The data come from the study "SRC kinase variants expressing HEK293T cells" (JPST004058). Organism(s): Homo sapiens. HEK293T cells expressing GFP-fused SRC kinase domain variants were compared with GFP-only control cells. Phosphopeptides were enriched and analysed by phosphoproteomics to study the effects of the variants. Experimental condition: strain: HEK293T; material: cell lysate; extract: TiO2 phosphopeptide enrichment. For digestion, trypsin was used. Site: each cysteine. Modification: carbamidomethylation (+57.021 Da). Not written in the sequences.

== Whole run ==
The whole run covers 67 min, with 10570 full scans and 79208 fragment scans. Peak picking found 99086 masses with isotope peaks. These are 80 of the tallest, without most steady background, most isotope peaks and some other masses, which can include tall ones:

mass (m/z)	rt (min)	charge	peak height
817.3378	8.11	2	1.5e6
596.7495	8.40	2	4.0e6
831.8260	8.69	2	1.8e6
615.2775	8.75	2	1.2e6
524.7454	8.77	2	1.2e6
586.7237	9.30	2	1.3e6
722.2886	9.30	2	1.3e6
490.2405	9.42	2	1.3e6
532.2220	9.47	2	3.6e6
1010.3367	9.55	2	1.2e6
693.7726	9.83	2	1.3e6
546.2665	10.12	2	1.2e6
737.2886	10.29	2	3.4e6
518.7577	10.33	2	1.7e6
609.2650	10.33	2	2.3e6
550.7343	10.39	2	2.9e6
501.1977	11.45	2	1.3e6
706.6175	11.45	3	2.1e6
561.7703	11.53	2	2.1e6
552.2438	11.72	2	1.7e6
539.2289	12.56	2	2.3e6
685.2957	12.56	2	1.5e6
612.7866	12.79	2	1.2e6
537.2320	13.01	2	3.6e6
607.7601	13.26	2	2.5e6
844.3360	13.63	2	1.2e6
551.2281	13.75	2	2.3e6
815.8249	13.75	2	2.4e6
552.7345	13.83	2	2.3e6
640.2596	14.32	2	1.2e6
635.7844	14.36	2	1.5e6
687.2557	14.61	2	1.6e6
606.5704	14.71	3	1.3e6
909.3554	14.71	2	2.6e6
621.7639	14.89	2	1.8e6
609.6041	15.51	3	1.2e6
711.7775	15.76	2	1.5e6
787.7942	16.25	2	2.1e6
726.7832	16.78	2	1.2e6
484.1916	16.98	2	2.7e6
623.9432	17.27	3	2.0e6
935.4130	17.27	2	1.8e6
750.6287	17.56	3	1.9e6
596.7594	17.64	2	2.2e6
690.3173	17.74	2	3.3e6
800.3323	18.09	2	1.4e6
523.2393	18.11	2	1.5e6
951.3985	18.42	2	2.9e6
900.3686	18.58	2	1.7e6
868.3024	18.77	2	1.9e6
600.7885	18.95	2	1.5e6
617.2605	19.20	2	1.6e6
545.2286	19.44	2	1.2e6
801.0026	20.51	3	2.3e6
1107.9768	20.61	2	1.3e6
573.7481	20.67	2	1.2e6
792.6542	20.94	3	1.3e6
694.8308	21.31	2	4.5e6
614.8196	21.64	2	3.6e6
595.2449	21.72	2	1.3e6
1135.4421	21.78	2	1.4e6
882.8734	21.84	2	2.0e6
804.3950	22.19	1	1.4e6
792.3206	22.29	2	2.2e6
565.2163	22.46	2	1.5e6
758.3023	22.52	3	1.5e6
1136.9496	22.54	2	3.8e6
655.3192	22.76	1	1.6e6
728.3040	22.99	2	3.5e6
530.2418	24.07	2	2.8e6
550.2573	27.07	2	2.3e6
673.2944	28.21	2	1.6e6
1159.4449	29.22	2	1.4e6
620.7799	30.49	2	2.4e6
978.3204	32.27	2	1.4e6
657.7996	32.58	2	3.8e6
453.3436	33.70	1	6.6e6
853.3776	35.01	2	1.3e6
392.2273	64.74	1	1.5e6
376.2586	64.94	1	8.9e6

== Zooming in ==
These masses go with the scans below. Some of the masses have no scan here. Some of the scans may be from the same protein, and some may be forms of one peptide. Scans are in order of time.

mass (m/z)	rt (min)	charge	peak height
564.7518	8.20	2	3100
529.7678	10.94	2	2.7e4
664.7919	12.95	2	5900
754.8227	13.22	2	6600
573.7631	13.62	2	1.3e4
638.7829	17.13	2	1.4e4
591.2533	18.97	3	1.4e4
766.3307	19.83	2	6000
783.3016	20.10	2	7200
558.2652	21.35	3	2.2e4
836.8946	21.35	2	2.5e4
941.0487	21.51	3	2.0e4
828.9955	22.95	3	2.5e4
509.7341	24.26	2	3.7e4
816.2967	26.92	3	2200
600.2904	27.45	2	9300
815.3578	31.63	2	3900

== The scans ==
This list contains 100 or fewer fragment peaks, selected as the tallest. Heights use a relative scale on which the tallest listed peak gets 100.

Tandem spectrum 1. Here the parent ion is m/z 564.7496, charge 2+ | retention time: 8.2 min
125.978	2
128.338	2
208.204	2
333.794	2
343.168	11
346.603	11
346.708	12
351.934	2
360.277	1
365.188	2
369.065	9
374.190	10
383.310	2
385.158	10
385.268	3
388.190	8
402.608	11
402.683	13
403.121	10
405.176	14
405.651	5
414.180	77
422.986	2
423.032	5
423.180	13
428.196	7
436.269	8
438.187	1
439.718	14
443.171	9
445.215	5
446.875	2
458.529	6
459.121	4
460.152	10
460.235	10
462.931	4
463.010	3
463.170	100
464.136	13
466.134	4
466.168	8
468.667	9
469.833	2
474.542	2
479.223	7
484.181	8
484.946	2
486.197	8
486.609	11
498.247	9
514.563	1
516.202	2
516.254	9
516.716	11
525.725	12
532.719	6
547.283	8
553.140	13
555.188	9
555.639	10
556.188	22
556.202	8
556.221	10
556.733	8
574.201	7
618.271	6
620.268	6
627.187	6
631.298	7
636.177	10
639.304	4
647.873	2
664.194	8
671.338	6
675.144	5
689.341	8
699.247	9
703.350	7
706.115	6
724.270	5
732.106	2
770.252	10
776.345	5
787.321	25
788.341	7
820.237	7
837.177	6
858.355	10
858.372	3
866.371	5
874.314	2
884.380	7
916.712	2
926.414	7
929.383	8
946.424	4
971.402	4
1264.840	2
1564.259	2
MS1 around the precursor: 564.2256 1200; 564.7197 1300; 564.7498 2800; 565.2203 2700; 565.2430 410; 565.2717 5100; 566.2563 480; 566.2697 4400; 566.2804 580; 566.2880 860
Proposed sequence: GAAAATSSKTPS[Phospho] (prob. 60%); else GAAAATSSKT[Phospho]PS (prob. 20%)
The peaks do not settle the modification site.
Labelled peaks for the leading candidate:
385.158,y7-H2O++
689.341,y7-H3PO4
787.321,y7
858.355,y8
929.383,y9

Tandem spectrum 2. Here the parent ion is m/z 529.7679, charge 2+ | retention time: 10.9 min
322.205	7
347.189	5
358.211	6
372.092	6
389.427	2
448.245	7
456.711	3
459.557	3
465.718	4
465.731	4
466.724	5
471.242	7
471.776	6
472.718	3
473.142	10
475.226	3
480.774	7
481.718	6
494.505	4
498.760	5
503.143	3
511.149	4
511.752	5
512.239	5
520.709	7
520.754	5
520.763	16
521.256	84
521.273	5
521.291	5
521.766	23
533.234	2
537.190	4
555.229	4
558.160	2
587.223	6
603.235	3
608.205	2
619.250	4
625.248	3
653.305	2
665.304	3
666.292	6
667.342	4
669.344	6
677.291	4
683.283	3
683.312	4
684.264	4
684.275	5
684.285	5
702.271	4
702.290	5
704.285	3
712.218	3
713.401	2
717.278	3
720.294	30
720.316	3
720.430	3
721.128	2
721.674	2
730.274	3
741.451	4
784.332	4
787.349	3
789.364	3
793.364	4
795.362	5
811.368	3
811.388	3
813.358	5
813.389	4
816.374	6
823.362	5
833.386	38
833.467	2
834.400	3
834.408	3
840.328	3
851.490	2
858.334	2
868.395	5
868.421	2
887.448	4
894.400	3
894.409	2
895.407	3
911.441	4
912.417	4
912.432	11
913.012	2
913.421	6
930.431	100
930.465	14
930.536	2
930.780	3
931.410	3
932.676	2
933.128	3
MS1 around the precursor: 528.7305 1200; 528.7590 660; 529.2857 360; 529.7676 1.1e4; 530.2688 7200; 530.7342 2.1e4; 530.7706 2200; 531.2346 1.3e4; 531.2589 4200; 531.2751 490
Proposed sequence: KPLTY[Phospho]QTK (prob. 99%)
Labelled peaks:
358.211,y3-H2O
372.092,Y[Phospho]Q internal
456.711,b7++
465.718,y7++
473.142,TY[Phospho]Q internal
480.774,precursor-H3PO4++
520.763,precursor-H2O++
521.256,precursor-NH3++
619.250,y4
665.304,b5-H2O
666.292,b5-NH3
683.312,b5
702.290,y5-H2O
720.294,y5
793.364,b6-H2O
811.368,b6
833.386,y6
894.409,b7-H2O
912.417,b7
930.431,y7

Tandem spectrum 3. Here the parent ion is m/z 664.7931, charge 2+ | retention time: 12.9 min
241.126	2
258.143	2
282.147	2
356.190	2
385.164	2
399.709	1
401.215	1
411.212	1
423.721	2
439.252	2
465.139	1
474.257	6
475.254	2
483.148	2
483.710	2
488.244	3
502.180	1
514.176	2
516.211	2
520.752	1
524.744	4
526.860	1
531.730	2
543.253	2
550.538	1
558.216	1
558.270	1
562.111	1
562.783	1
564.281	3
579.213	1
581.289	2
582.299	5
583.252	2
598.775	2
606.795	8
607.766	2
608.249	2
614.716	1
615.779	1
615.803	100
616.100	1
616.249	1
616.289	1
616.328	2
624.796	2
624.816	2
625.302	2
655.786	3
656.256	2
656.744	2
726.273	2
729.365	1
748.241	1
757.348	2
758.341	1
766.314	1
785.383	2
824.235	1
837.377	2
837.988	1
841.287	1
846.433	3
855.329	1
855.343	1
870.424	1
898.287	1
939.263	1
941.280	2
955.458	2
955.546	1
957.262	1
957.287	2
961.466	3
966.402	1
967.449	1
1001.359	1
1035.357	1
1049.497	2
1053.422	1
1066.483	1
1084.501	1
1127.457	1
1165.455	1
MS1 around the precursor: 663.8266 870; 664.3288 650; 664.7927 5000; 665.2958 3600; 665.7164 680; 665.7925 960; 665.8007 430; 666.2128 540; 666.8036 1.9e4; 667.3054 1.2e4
Proposed sequence: S[Phospho]LSDSREPTEK (prob. 99%)
Labelled peaks:
258.143,y2-H2O
423.721,y7++
465.139,b4-H2O
474.257,y4
483.148,b4
524.744,y9++
581.289,y10++
615.803,precursor-H3PO4++
655.786,precursor-H2O++
726.273,b6
757.348,b7-H3PO4
846.433,y7
855.329,b7
955.458,b9-H3PO4
961.466,y8
1053.422,b9
1084.501,b10-H3PO4
1165.455,b10-NH3

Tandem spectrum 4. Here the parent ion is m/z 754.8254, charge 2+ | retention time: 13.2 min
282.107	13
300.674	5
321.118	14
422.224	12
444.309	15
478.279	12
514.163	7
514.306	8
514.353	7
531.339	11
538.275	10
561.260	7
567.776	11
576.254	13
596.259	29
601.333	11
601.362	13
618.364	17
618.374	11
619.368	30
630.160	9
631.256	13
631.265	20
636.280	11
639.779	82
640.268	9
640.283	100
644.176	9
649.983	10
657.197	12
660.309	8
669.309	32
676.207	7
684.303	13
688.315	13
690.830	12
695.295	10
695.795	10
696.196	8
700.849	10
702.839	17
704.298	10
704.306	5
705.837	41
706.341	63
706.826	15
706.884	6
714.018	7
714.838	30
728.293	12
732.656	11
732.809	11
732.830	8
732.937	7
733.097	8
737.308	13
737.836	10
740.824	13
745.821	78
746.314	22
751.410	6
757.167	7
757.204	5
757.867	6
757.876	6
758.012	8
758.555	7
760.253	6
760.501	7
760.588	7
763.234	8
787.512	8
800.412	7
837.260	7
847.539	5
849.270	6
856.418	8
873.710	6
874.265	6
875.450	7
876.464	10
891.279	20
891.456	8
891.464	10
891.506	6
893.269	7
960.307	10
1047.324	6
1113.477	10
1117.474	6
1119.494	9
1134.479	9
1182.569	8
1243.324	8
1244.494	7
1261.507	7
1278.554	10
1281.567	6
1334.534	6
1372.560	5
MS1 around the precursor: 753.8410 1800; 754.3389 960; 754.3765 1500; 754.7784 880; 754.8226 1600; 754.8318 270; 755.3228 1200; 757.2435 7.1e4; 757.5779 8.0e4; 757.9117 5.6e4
Proposed sequence: TESGY[Phospho]GSESSLRR (prob. 99%)
Labelled peaks:
444.309,y3
514.306,y4-NH3
531.339,y4
596.259,y10++
601.333,y5-NH3
618.364,y5
631.265,y11-NH3++
639.779,y11++
640.283,y11++ 13C
657.197,b6-H2O
695.295,y12-H2O++
695.795,y12-NH3++
704.298,y12++
705.837,precursor-H3PO4++
706.341,precursor-H3PO4++ 13C
745.821,precursor-H2O++
746.314,precursor-NH3++
891.279,b8
891.464,y8
960.307,b9-H2O
1047.324,b10-H2O
1117.474,y9-NH3
1134.479,y9
1261.507,y11-NH3
1278.554,y11
1334.534,b12

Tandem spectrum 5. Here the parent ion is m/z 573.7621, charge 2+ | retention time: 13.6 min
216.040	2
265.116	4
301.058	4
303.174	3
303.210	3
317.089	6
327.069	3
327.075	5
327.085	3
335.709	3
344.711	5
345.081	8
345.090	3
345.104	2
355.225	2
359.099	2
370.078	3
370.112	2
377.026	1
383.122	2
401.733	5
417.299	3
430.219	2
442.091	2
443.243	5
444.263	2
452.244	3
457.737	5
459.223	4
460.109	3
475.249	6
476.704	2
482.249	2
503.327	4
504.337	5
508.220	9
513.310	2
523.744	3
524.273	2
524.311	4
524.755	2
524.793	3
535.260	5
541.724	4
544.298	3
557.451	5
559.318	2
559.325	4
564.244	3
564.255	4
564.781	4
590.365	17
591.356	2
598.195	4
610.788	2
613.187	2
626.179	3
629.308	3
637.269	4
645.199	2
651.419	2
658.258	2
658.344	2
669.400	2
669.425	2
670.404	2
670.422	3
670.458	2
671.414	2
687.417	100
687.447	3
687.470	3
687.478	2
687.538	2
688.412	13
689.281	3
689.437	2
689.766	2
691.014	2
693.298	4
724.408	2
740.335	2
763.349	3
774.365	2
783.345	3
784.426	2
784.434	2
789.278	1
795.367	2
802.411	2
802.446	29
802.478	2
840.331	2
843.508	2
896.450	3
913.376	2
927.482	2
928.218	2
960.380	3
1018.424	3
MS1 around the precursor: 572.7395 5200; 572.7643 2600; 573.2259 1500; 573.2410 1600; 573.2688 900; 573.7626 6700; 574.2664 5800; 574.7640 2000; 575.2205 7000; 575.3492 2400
Proposed sequence: Y[Phospho]TDPSSLRK (prob. 99%)
Labelled peaks:
216.040,a1
303.210,y2
317.089,a2
327.075,b2-H2O
345.081,b2
442.091,b3-H2O
443.243,y8-H2O++
452.244,y8++
460.109,b3
503.327,y4
590.365,y5
626.179,b5-H2O
669.400,y6-H2O
687.417,y6
784.434,y7-H2O
802.446,y7

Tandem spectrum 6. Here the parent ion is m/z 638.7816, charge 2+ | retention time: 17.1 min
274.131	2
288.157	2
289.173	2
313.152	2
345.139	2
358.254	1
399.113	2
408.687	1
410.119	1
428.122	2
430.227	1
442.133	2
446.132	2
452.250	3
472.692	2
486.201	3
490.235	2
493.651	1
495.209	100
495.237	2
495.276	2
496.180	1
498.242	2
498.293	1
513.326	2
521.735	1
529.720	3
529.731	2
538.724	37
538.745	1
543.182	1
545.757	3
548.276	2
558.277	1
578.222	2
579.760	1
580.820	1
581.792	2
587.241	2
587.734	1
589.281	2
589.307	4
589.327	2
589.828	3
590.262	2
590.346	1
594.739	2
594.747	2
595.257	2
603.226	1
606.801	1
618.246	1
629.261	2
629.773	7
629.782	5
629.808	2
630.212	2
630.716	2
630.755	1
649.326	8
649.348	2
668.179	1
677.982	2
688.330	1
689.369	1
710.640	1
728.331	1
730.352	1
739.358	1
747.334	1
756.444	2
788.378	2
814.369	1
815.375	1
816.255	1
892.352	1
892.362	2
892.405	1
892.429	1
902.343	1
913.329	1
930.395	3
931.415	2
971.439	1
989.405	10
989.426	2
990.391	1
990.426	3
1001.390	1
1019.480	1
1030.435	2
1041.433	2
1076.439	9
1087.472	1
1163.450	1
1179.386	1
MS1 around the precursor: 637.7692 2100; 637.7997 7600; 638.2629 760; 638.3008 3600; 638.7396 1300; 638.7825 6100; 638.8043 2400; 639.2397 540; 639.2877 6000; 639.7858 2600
Proposed sequence: SLSPY[Phospho]TTSANR (prob. 90%)
Labelled peaks:
288.157,b3
428.122,SPY[Phospho] internal
446.132,Y[Phospho]TT internal
486.201,y8-H2O++
495.209,y8++
529.720,y9-H2O++
538.724,y9++
543.182,PY[Phospho]TT internal
548.276,y5
595.257,y10++
629.773,precursor-H2O++
630.212,PY[Phospho]TTS internal
649.326,y6
892.352,y7
989.405,y8
1076.439,y9

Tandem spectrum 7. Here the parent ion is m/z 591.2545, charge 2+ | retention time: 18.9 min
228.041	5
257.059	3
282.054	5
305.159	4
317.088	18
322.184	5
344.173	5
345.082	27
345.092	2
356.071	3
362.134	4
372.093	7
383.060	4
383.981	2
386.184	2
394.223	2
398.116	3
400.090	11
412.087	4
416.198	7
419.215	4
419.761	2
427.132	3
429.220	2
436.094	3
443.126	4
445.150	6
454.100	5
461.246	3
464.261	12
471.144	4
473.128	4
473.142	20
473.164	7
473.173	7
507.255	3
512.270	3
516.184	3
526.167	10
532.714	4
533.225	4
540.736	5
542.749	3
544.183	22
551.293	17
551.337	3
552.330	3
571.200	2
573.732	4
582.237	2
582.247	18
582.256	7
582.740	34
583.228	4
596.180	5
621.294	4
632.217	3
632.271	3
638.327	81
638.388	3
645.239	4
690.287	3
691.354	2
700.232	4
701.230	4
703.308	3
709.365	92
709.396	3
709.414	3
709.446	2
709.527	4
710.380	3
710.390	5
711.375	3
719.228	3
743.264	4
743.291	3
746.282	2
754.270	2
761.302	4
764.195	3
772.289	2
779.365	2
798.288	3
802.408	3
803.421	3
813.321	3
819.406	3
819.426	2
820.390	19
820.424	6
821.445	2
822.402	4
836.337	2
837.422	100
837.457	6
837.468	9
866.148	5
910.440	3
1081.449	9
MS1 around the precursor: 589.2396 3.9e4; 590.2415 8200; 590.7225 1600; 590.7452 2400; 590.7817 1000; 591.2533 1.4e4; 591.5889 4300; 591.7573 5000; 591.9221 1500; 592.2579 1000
Proposed sequence: TY[Phospho]QASSAAFR (prob. 99%)
Labelled peaks:
305.159,y2-NH3
317.088,a2
322.184,y2
345.082,b2
372.093,Y[Phospho]Q internal
419.215,y8++
445.150,a3
464.261,y4
473.142,b3
516.184,a4
526.167,b4-H2O
540.736,y9++
544.183,b4
551.293,y5
582.247,precursor-H2O++
582.740,precursor-NH3++
621.294,y6-NH3
638.327,y6
691.354,y7-H2O
700.232,b6-H2O
709.365,y7
819.406,y8-H2O
820.390,y8-NH3
837.422,y8

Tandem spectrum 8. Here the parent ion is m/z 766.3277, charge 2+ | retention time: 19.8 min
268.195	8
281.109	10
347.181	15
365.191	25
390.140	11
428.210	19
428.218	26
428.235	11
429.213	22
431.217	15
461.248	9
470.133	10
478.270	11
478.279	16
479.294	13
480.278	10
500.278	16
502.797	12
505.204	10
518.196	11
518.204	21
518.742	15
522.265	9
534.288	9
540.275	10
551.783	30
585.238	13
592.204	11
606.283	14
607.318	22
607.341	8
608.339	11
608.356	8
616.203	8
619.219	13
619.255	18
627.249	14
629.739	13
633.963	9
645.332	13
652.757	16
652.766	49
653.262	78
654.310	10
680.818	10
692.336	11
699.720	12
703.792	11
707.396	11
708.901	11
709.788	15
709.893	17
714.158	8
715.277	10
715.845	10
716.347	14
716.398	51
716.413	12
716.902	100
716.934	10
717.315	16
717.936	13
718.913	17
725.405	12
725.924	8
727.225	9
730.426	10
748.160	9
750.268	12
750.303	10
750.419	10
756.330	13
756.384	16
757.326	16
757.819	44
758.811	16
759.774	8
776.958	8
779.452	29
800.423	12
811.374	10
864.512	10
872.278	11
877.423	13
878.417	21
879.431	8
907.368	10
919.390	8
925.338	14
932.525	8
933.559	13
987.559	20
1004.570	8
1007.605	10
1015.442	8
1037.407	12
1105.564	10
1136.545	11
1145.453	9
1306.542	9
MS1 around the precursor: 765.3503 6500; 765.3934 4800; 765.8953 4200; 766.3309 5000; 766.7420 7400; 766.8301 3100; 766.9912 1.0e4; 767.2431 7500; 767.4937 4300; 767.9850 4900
Proposed sequence: INHLEYEDQY[Phospho]K (prob. 98%)
Labelled peaks:
347.181,b3-H2O
365.191,b3
390.140,y2
461.248,b4-NH3
478.279,b4
518.204,y3
607.318,b5
616.203,y4-NH3
652.766,y9++
653.262,y9++ 13C
709.788,y10++
757.326,precursor-H2O++
757.819,precursor-NH3++
925.338,y6

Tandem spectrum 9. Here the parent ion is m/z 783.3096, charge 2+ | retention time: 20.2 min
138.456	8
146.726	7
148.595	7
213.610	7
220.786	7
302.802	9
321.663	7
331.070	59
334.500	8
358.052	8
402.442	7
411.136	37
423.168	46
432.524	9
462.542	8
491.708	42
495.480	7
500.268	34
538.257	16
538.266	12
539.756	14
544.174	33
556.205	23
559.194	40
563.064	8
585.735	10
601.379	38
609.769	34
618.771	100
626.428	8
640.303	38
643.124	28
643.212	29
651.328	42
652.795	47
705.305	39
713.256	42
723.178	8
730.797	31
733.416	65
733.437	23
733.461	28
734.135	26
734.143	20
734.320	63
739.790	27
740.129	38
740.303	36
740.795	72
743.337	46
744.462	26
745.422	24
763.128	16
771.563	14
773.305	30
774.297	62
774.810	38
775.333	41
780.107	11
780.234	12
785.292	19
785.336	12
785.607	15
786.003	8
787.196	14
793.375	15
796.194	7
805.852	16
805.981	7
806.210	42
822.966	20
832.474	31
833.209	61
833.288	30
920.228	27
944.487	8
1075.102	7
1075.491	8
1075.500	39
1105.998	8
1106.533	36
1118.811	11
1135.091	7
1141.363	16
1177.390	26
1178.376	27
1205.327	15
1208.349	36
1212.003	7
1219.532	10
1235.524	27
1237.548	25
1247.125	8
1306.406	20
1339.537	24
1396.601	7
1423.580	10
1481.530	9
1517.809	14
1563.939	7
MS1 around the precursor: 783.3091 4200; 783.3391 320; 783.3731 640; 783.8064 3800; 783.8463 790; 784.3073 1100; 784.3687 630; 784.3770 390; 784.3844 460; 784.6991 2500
Proposed sequence: SY[Phospho]CY[Phospho]VSKEELK (prob. 98%)
Labelled peaks:
331.070,b2
500.268,y4-H2O
538.257,y8++
609.769,y9-NH3++
733.416,y6
734.135,b4
734.320,precursor-H3PO4++
739.790,y10++
774.297,precursor-H2O++
832.474,y7
833.209,b5
920.228,b6
1075.500,y8
1177.390,b8
1235.524,y9
1306.406,b9

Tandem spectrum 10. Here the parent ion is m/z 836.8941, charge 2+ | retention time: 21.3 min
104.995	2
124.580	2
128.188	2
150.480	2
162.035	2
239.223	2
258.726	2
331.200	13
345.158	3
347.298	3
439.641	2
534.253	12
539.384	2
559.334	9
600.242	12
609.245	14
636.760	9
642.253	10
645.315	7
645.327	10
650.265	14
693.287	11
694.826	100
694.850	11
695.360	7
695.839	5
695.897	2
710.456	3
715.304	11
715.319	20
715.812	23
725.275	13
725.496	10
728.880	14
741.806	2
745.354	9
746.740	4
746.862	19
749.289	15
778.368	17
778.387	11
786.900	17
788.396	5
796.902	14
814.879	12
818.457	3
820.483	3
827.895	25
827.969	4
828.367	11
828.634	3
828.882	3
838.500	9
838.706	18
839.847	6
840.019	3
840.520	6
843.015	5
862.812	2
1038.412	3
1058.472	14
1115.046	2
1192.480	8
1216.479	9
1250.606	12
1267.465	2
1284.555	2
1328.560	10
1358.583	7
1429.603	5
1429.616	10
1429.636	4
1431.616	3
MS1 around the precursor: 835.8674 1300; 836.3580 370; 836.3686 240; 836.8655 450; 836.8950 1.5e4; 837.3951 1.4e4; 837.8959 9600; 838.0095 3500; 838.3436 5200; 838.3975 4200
Proposed sequence: LCQSRPY[Phospho]ETITPK (prob. 85%)
Labelled peaks:
559.334,y5
645.315,b5
715.319,b11++
827.895,precursor-H2O++
828.367,precursor-NH3++
1328.560,b10
1429.616,b11

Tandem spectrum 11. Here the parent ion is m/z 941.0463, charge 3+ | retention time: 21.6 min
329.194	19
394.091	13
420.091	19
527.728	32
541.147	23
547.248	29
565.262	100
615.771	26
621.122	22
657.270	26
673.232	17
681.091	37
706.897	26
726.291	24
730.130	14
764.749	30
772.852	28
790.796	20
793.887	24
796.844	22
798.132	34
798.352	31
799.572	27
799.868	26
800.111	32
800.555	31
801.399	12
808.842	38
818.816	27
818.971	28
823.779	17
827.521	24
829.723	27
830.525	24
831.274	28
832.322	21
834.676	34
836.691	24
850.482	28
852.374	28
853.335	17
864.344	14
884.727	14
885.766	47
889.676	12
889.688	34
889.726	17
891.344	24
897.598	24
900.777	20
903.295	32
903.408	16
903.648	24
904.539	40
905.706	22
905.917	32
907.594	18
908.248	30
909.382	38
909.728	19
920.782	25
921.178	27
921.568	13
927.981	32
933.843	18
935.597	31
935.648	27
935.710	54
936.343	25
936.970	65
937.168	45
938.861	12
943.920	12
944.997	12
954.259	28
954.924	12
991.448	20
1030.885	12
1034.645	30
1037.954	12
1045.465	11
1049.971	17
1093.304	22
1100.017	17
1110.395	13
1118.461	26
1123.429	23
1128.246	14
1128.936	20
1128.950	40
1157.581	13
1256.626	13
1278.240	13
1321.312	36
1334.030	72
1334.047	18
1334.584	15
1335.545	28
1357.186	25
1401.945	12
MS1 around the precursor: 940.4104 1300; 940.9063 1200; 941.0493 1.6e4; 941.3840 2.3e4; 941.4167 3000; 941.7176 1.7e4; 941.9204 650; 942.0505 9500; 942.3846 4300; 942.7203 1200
Proposed sequence: GPPPTDPY[Phospho]GRPPPY[Phospho]DRGDY[Phospho]GPPGR (prob. 70%)
Labelled peaks:
329.194,y3
527.728,y9++
547.248,b6-H2O
565.262,b6
726.291,y6
889.688,y22+++
1118.461,b10
1128.936,y18++
1334.030,y22++

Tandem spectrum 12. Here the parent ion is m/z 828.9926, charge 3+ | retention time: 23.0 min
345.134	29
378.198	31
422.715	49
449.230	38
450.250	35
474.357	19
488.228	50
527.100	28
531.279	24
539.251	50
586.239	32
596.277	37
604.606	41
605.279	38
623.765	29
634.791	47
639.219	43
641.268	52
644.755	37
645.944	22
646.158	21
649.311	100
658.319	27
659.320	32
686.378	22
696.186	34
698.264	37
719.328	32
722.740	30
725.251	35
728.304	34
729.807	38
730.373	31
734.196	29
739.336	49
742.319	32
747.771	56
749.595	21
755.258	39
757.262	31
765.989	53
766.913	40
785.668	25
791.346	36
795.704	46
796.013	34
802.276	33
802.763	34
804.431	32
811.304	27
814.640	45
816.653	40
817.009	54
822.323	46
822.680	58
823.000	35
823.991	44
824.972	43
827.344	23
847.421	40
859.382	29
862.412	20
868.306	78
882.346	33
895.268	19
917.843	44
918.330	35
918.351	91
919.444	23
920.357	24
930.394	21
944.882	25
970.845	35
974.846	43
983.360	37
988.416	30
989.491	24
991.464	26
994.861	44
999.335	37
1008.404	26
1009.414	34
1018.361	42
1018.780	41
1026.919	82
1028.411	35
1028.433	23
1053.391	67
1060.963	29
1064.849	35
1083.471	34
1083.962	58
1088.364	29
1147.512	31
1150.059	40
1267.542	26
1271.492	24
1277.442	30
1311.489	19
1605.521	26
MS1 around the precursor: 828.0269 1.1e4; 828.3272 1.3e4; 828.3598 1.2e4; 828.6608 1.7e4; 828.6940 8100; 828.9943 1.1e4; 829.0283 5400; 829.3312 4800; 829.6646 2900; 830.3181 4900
Proposed sequence: S[Phospho]KFDSDEEEEDTENVEAASSGK as its M+2 isotope (prob. 25%); else SKFDS[Phospho]DEEEEDTENVEAASSGK as its M+2 isotope (prob. 10%)
The peaks do not settle the modification site.
Labelled peaks for the leading candidate:
378.198,y4
422.715,y9-H2O++
449.230,y5
649.311,y7
730.373,y8-H2O
802.276,b13-H2O++
802.763,b13-NH3++
822.323,precursor-H2O+++
862.412,y9
868.306,b14++
917.843,b15++
918.351,b15++ 13C
920.357,b8-H3PO4
991.464,y10
1053.391,b18++

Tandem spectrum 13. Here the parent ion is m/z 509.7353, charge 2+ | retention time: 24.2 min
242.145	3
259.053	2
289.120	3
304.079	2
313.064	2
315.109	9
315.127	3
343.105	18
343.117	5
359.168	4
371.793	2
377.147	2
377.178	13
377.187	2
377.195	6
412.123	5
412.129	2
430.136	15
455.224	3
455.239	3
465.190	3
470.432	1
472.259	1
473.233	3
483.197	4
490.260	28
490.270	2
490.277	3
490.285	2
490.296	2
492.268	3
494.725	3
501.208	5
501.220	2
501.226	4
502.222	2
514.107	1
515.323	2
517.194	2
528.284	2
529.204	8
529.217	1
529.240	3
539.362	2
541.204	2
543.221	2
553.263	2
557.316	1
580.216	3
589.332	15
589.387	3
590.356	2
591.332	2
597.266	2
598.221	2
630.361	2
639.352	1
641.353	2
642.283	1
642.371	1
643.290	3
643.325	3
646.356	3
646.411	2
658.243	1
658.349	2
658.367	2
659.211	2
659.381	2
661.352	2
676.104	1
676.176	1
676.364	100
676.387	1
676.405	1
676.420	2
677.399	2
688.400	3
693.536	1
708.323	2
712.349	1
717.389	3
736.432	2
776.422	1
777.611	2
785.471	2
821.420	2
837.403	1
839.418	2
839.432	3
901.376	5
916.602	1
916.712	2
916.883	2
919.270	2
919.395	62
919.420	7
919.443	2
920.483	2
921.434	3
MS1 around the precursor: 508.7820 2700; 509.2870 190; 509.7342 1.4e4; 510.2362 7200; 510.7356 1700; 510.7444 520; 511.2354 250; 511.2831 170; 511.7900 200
Proposed sequence: VY[Phospho]SVLSDR (prob. 99%)
Labelled peaks:
315.109,a2
343.105,b2
359.168,y3-H2O
377.178,y3
412.129,b3-H2O
430.136,b3
472.259,y4-H2O
473.233,y4-NH3
490.260,y4
501.208,a4
501.220,precursor-NH3++
529.204,b4
543.221,Y[Phospho]SVL internal
589.332,y5
642.283,b5
658.349,y6-H2O
676.364,y6
901.376,y7-H2O
919.395,y7

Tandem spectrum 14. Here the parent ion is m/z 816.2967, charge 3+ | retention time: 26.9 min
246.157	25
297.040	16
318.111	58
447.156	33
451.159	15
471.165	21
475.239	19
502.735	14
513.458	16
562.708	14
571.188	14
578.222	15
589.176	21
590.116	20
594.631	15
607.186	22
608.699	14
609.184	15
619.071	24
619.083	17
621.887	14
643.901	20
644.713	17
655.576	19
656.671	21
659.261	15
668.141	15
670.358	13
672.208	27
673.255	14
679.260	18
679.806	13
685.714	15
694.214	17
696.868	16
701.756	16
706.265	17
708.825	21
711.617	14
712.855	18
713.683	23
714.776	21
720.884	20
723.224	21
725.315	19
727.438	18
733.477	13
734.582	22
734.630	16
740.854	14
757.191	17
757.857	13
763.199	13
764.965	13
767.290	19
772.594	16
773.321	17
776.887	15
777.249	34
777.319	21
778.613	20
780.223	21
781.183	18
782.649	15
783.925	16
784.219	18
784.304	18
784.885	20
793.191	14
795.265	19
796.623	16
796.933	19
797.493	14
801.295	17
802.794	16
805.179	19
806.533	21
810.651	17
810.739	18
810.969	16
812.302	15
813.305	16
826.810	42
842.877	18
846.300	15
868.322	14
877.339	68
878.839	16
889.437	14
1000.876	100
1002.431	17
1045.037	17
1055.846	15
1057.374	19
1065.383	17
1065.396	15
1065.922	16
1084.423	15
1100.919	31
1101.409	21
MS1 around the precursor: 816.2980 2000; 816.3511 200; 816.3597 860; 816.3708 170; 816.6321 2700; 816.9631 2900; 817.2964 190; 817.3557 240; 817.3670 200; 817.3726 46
Proposed sequence: DMAECSTPLPEDCS[Phospho]PTHS[Phospho]PR (prob. 50%); else DMAECSTPLPEDCSPT[Phospho]HS[Phospho]PR (prob. 25%); else DMAECSTPLPEDCS[Phospho]PT[Phospho]HSPR (prob. 10%)
The peaks do not settle the modification site.
Labelled peaks for the leading candidate:
318.111,b3
447.156,b4
471.165,y7++
589.176,b5-H2O
607.186,b5
608.699,y9++
659.261,y5-H2O
694.214,b6
777.249,b7-H2O
795.265,b7
826.810,y13++
868.322,y14-H2O++
877.339,y14++
1000.876,y16++
1065.383,y17++
1084.423,b10-H2O
1100.919,y18++

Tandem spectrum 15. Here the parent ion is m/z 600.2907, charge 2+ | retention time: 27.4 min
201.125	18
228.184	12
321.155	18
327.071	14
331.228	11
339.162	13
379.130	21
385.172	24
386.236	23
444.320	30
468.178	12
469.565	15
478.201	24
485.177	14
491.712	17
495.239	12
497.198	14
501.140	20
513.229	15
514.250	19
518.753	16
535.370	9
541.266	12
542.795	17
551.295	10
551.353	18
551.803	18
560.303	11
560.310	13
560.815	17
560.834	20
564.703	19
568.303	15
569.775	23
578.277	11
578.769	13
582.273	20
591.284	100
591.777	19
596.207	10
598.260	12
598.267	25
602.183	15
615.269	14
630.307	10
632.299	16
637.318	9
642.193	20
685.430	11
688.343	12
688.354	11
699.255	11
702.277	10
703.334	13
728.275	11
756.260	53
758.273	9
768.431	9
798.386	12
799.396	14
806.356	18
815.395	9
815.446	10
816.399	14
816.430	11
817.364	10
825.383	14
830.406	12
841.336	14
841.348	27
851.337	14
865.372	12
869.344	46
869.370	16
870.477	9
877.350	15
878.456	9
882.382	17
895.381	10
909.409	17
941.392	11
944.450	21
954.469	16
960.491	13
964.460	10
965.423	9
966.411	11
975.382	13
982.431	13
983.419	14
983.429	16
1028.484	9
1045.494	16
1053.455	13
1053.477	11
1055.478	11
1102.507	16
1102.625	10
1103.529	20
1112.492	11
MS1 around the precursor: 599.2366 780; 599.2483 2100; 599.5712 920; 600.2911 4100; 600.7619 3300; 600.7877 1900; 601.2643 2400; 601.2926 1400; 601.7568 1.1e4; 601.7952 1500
Proposed sequence: PGTEQY[Phospho]LLAK (prob. 99%)
Labelled peaks:
201.125,y2-NH3
331.228,y3
385.172,b4
444.320,y4
485.177,QY[Phospho]L internal
501.140,EQY[Phospho] internal
513.229,b5
514.250,y8-H2O++
551.295,precursor-H3PO4++
591.284,precursor-H2O++
591.777,precursor-NH3++
598.260,QY[Phospho]LL internal
602.183,TEQY[Phospho] internal
756.260,b6
798.386,y6-NH3
815.395,y6
841.348,a7
851.337,b7-H2O
869.344,b7
944.450,y7
982.431,b8
1028.484,y8-NH3
1045.494,y8
1053.455,b9
1102.507,y9

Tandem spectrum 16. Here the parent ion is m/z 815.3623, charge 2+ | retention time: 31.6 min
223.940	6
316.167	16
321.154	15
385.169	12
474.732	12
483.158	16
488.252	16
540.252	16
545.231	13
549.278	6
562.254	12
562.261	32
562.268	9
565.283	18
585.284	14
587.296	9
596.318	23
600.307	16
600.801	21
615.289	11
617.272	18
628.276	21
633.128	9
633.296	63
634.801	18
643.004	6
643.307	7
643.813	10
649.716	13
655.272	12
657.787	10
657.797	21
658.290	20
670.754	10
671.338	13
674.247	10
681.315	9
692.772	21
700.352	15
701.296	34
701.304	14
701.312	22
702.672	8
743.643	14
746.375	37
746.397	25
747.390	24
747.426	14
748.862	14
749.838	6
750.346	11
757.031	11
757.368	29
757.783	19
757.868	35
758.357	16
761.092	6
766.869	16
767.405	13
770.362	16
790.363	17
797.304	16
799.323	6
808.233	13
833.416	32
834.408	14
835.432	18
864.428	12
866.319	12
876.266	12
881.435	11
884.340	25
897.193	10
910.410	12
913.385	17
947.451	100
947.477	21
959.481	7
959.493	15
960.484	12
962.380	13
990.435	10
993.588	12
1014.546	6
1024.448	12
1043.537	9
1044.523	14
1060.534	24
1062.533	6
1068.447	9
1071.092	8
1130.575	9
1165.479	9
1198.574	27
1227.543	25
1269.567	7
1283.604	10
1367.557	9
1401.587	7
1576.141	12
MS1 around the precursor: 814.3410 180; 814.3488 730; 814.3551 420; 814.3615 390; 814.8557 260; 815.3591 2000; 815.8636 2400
Proposed sequence: DISSS[Phospho]LNSLADSNAR (prob. 65%); else DISS[Phospho]SLNSLADSNAR (prob. 25%)
The peaks do not settle the modification site.
Labelled peaks for the leading candidate:
385.169,b4-H2O
545.231,y5-NH3
562.261,y5
565.283,y11-H3PO4++
585.284,b6-H3PO4
615.289,y6-H2O
633.296,y6
657.787,y12++
701.304,y13++
746.375,y7
797.304,b7
833.416,y8
866.319,b8-H2O
884.340,b8
947.451,y9
1060.534,y10
1068.447,b10
1165.479,b11-H2O
1227.543,y11
1367.557,b13-NH3
1401.587,y13

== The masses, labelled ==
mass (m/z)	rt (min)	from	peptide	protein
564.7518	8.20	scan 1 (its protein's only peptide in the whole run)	GAAAATSSKTPS[Phospho] (site uncertain)	C19orf53 (rests on one peptide)
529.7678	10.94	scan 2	KPLTY[Phospho]QTK	CHTF18
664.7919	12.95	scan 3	S[Phospho]LSDSREPTEK	ZNF318
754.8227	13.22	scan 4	TESGY[Phospho]GSESSLRR	CERT1
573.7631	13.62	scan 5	Y[Phospho]TDPSSLRK	GLI3 (or a close relative)
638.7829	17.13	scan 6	SLSPY[Phospho]TTSANR	MTA2
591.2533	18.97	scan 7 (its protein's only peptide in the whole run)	TY[Phospho]QASSAAFR	FAM168A (rests on one peptide)
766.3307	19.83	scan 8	INHLEYEDQY[Phospho]K	RAD21
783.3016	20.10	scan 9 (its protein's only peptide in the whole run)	SY[Phospho]CY[Phospho]VSKEELK	IDI1 (rests on one peptide)
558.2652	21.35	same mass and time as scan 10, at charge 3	LCQSRPY[Phospho]ETITPK	ZNF318
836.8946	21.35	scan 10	LCQSRPY[Phospho]ETITPK	ZNF318
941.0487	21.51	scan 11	GPPPTDPY[Phospho]GRPPPY[Phospho]DRGDY[Phospho]GPPGR (uncertain)	CPSF6, if the peptide is right
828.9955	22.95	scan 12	S[Phospho]KFDSDEEEEDTENVEAASSGK as its M+2 isotope (only a guess)	PNISR, if the peptide is right
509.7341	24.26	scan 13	VY[Phospho]SVLSDR	DNAJC9
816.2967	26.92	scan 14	DMAECSTPLPEDCS[Phospho]PTHS[Phospho]PR (site uncertain)	AKAP13
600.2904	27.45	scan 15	PGTEQY[Phospho]LLAK	SNX9
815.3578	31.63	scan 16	DISSS[Phospho]LNSLADSNAR (site uncertain)	MTA2

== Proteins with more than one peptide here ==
- Scans 3 and 10: 2 peptides of Zinc finger protein 318 (ZNF318, Q5VUA4). These scans cover residues 991-1001 and 1680-1692 of its 2279 residues.
- Scans 6 and 16: 2 peptides of Metastasis-associated protein MTA2 (MTA2, O94776). These scans cover residues 50-64 and 433-443 of its 668 residues.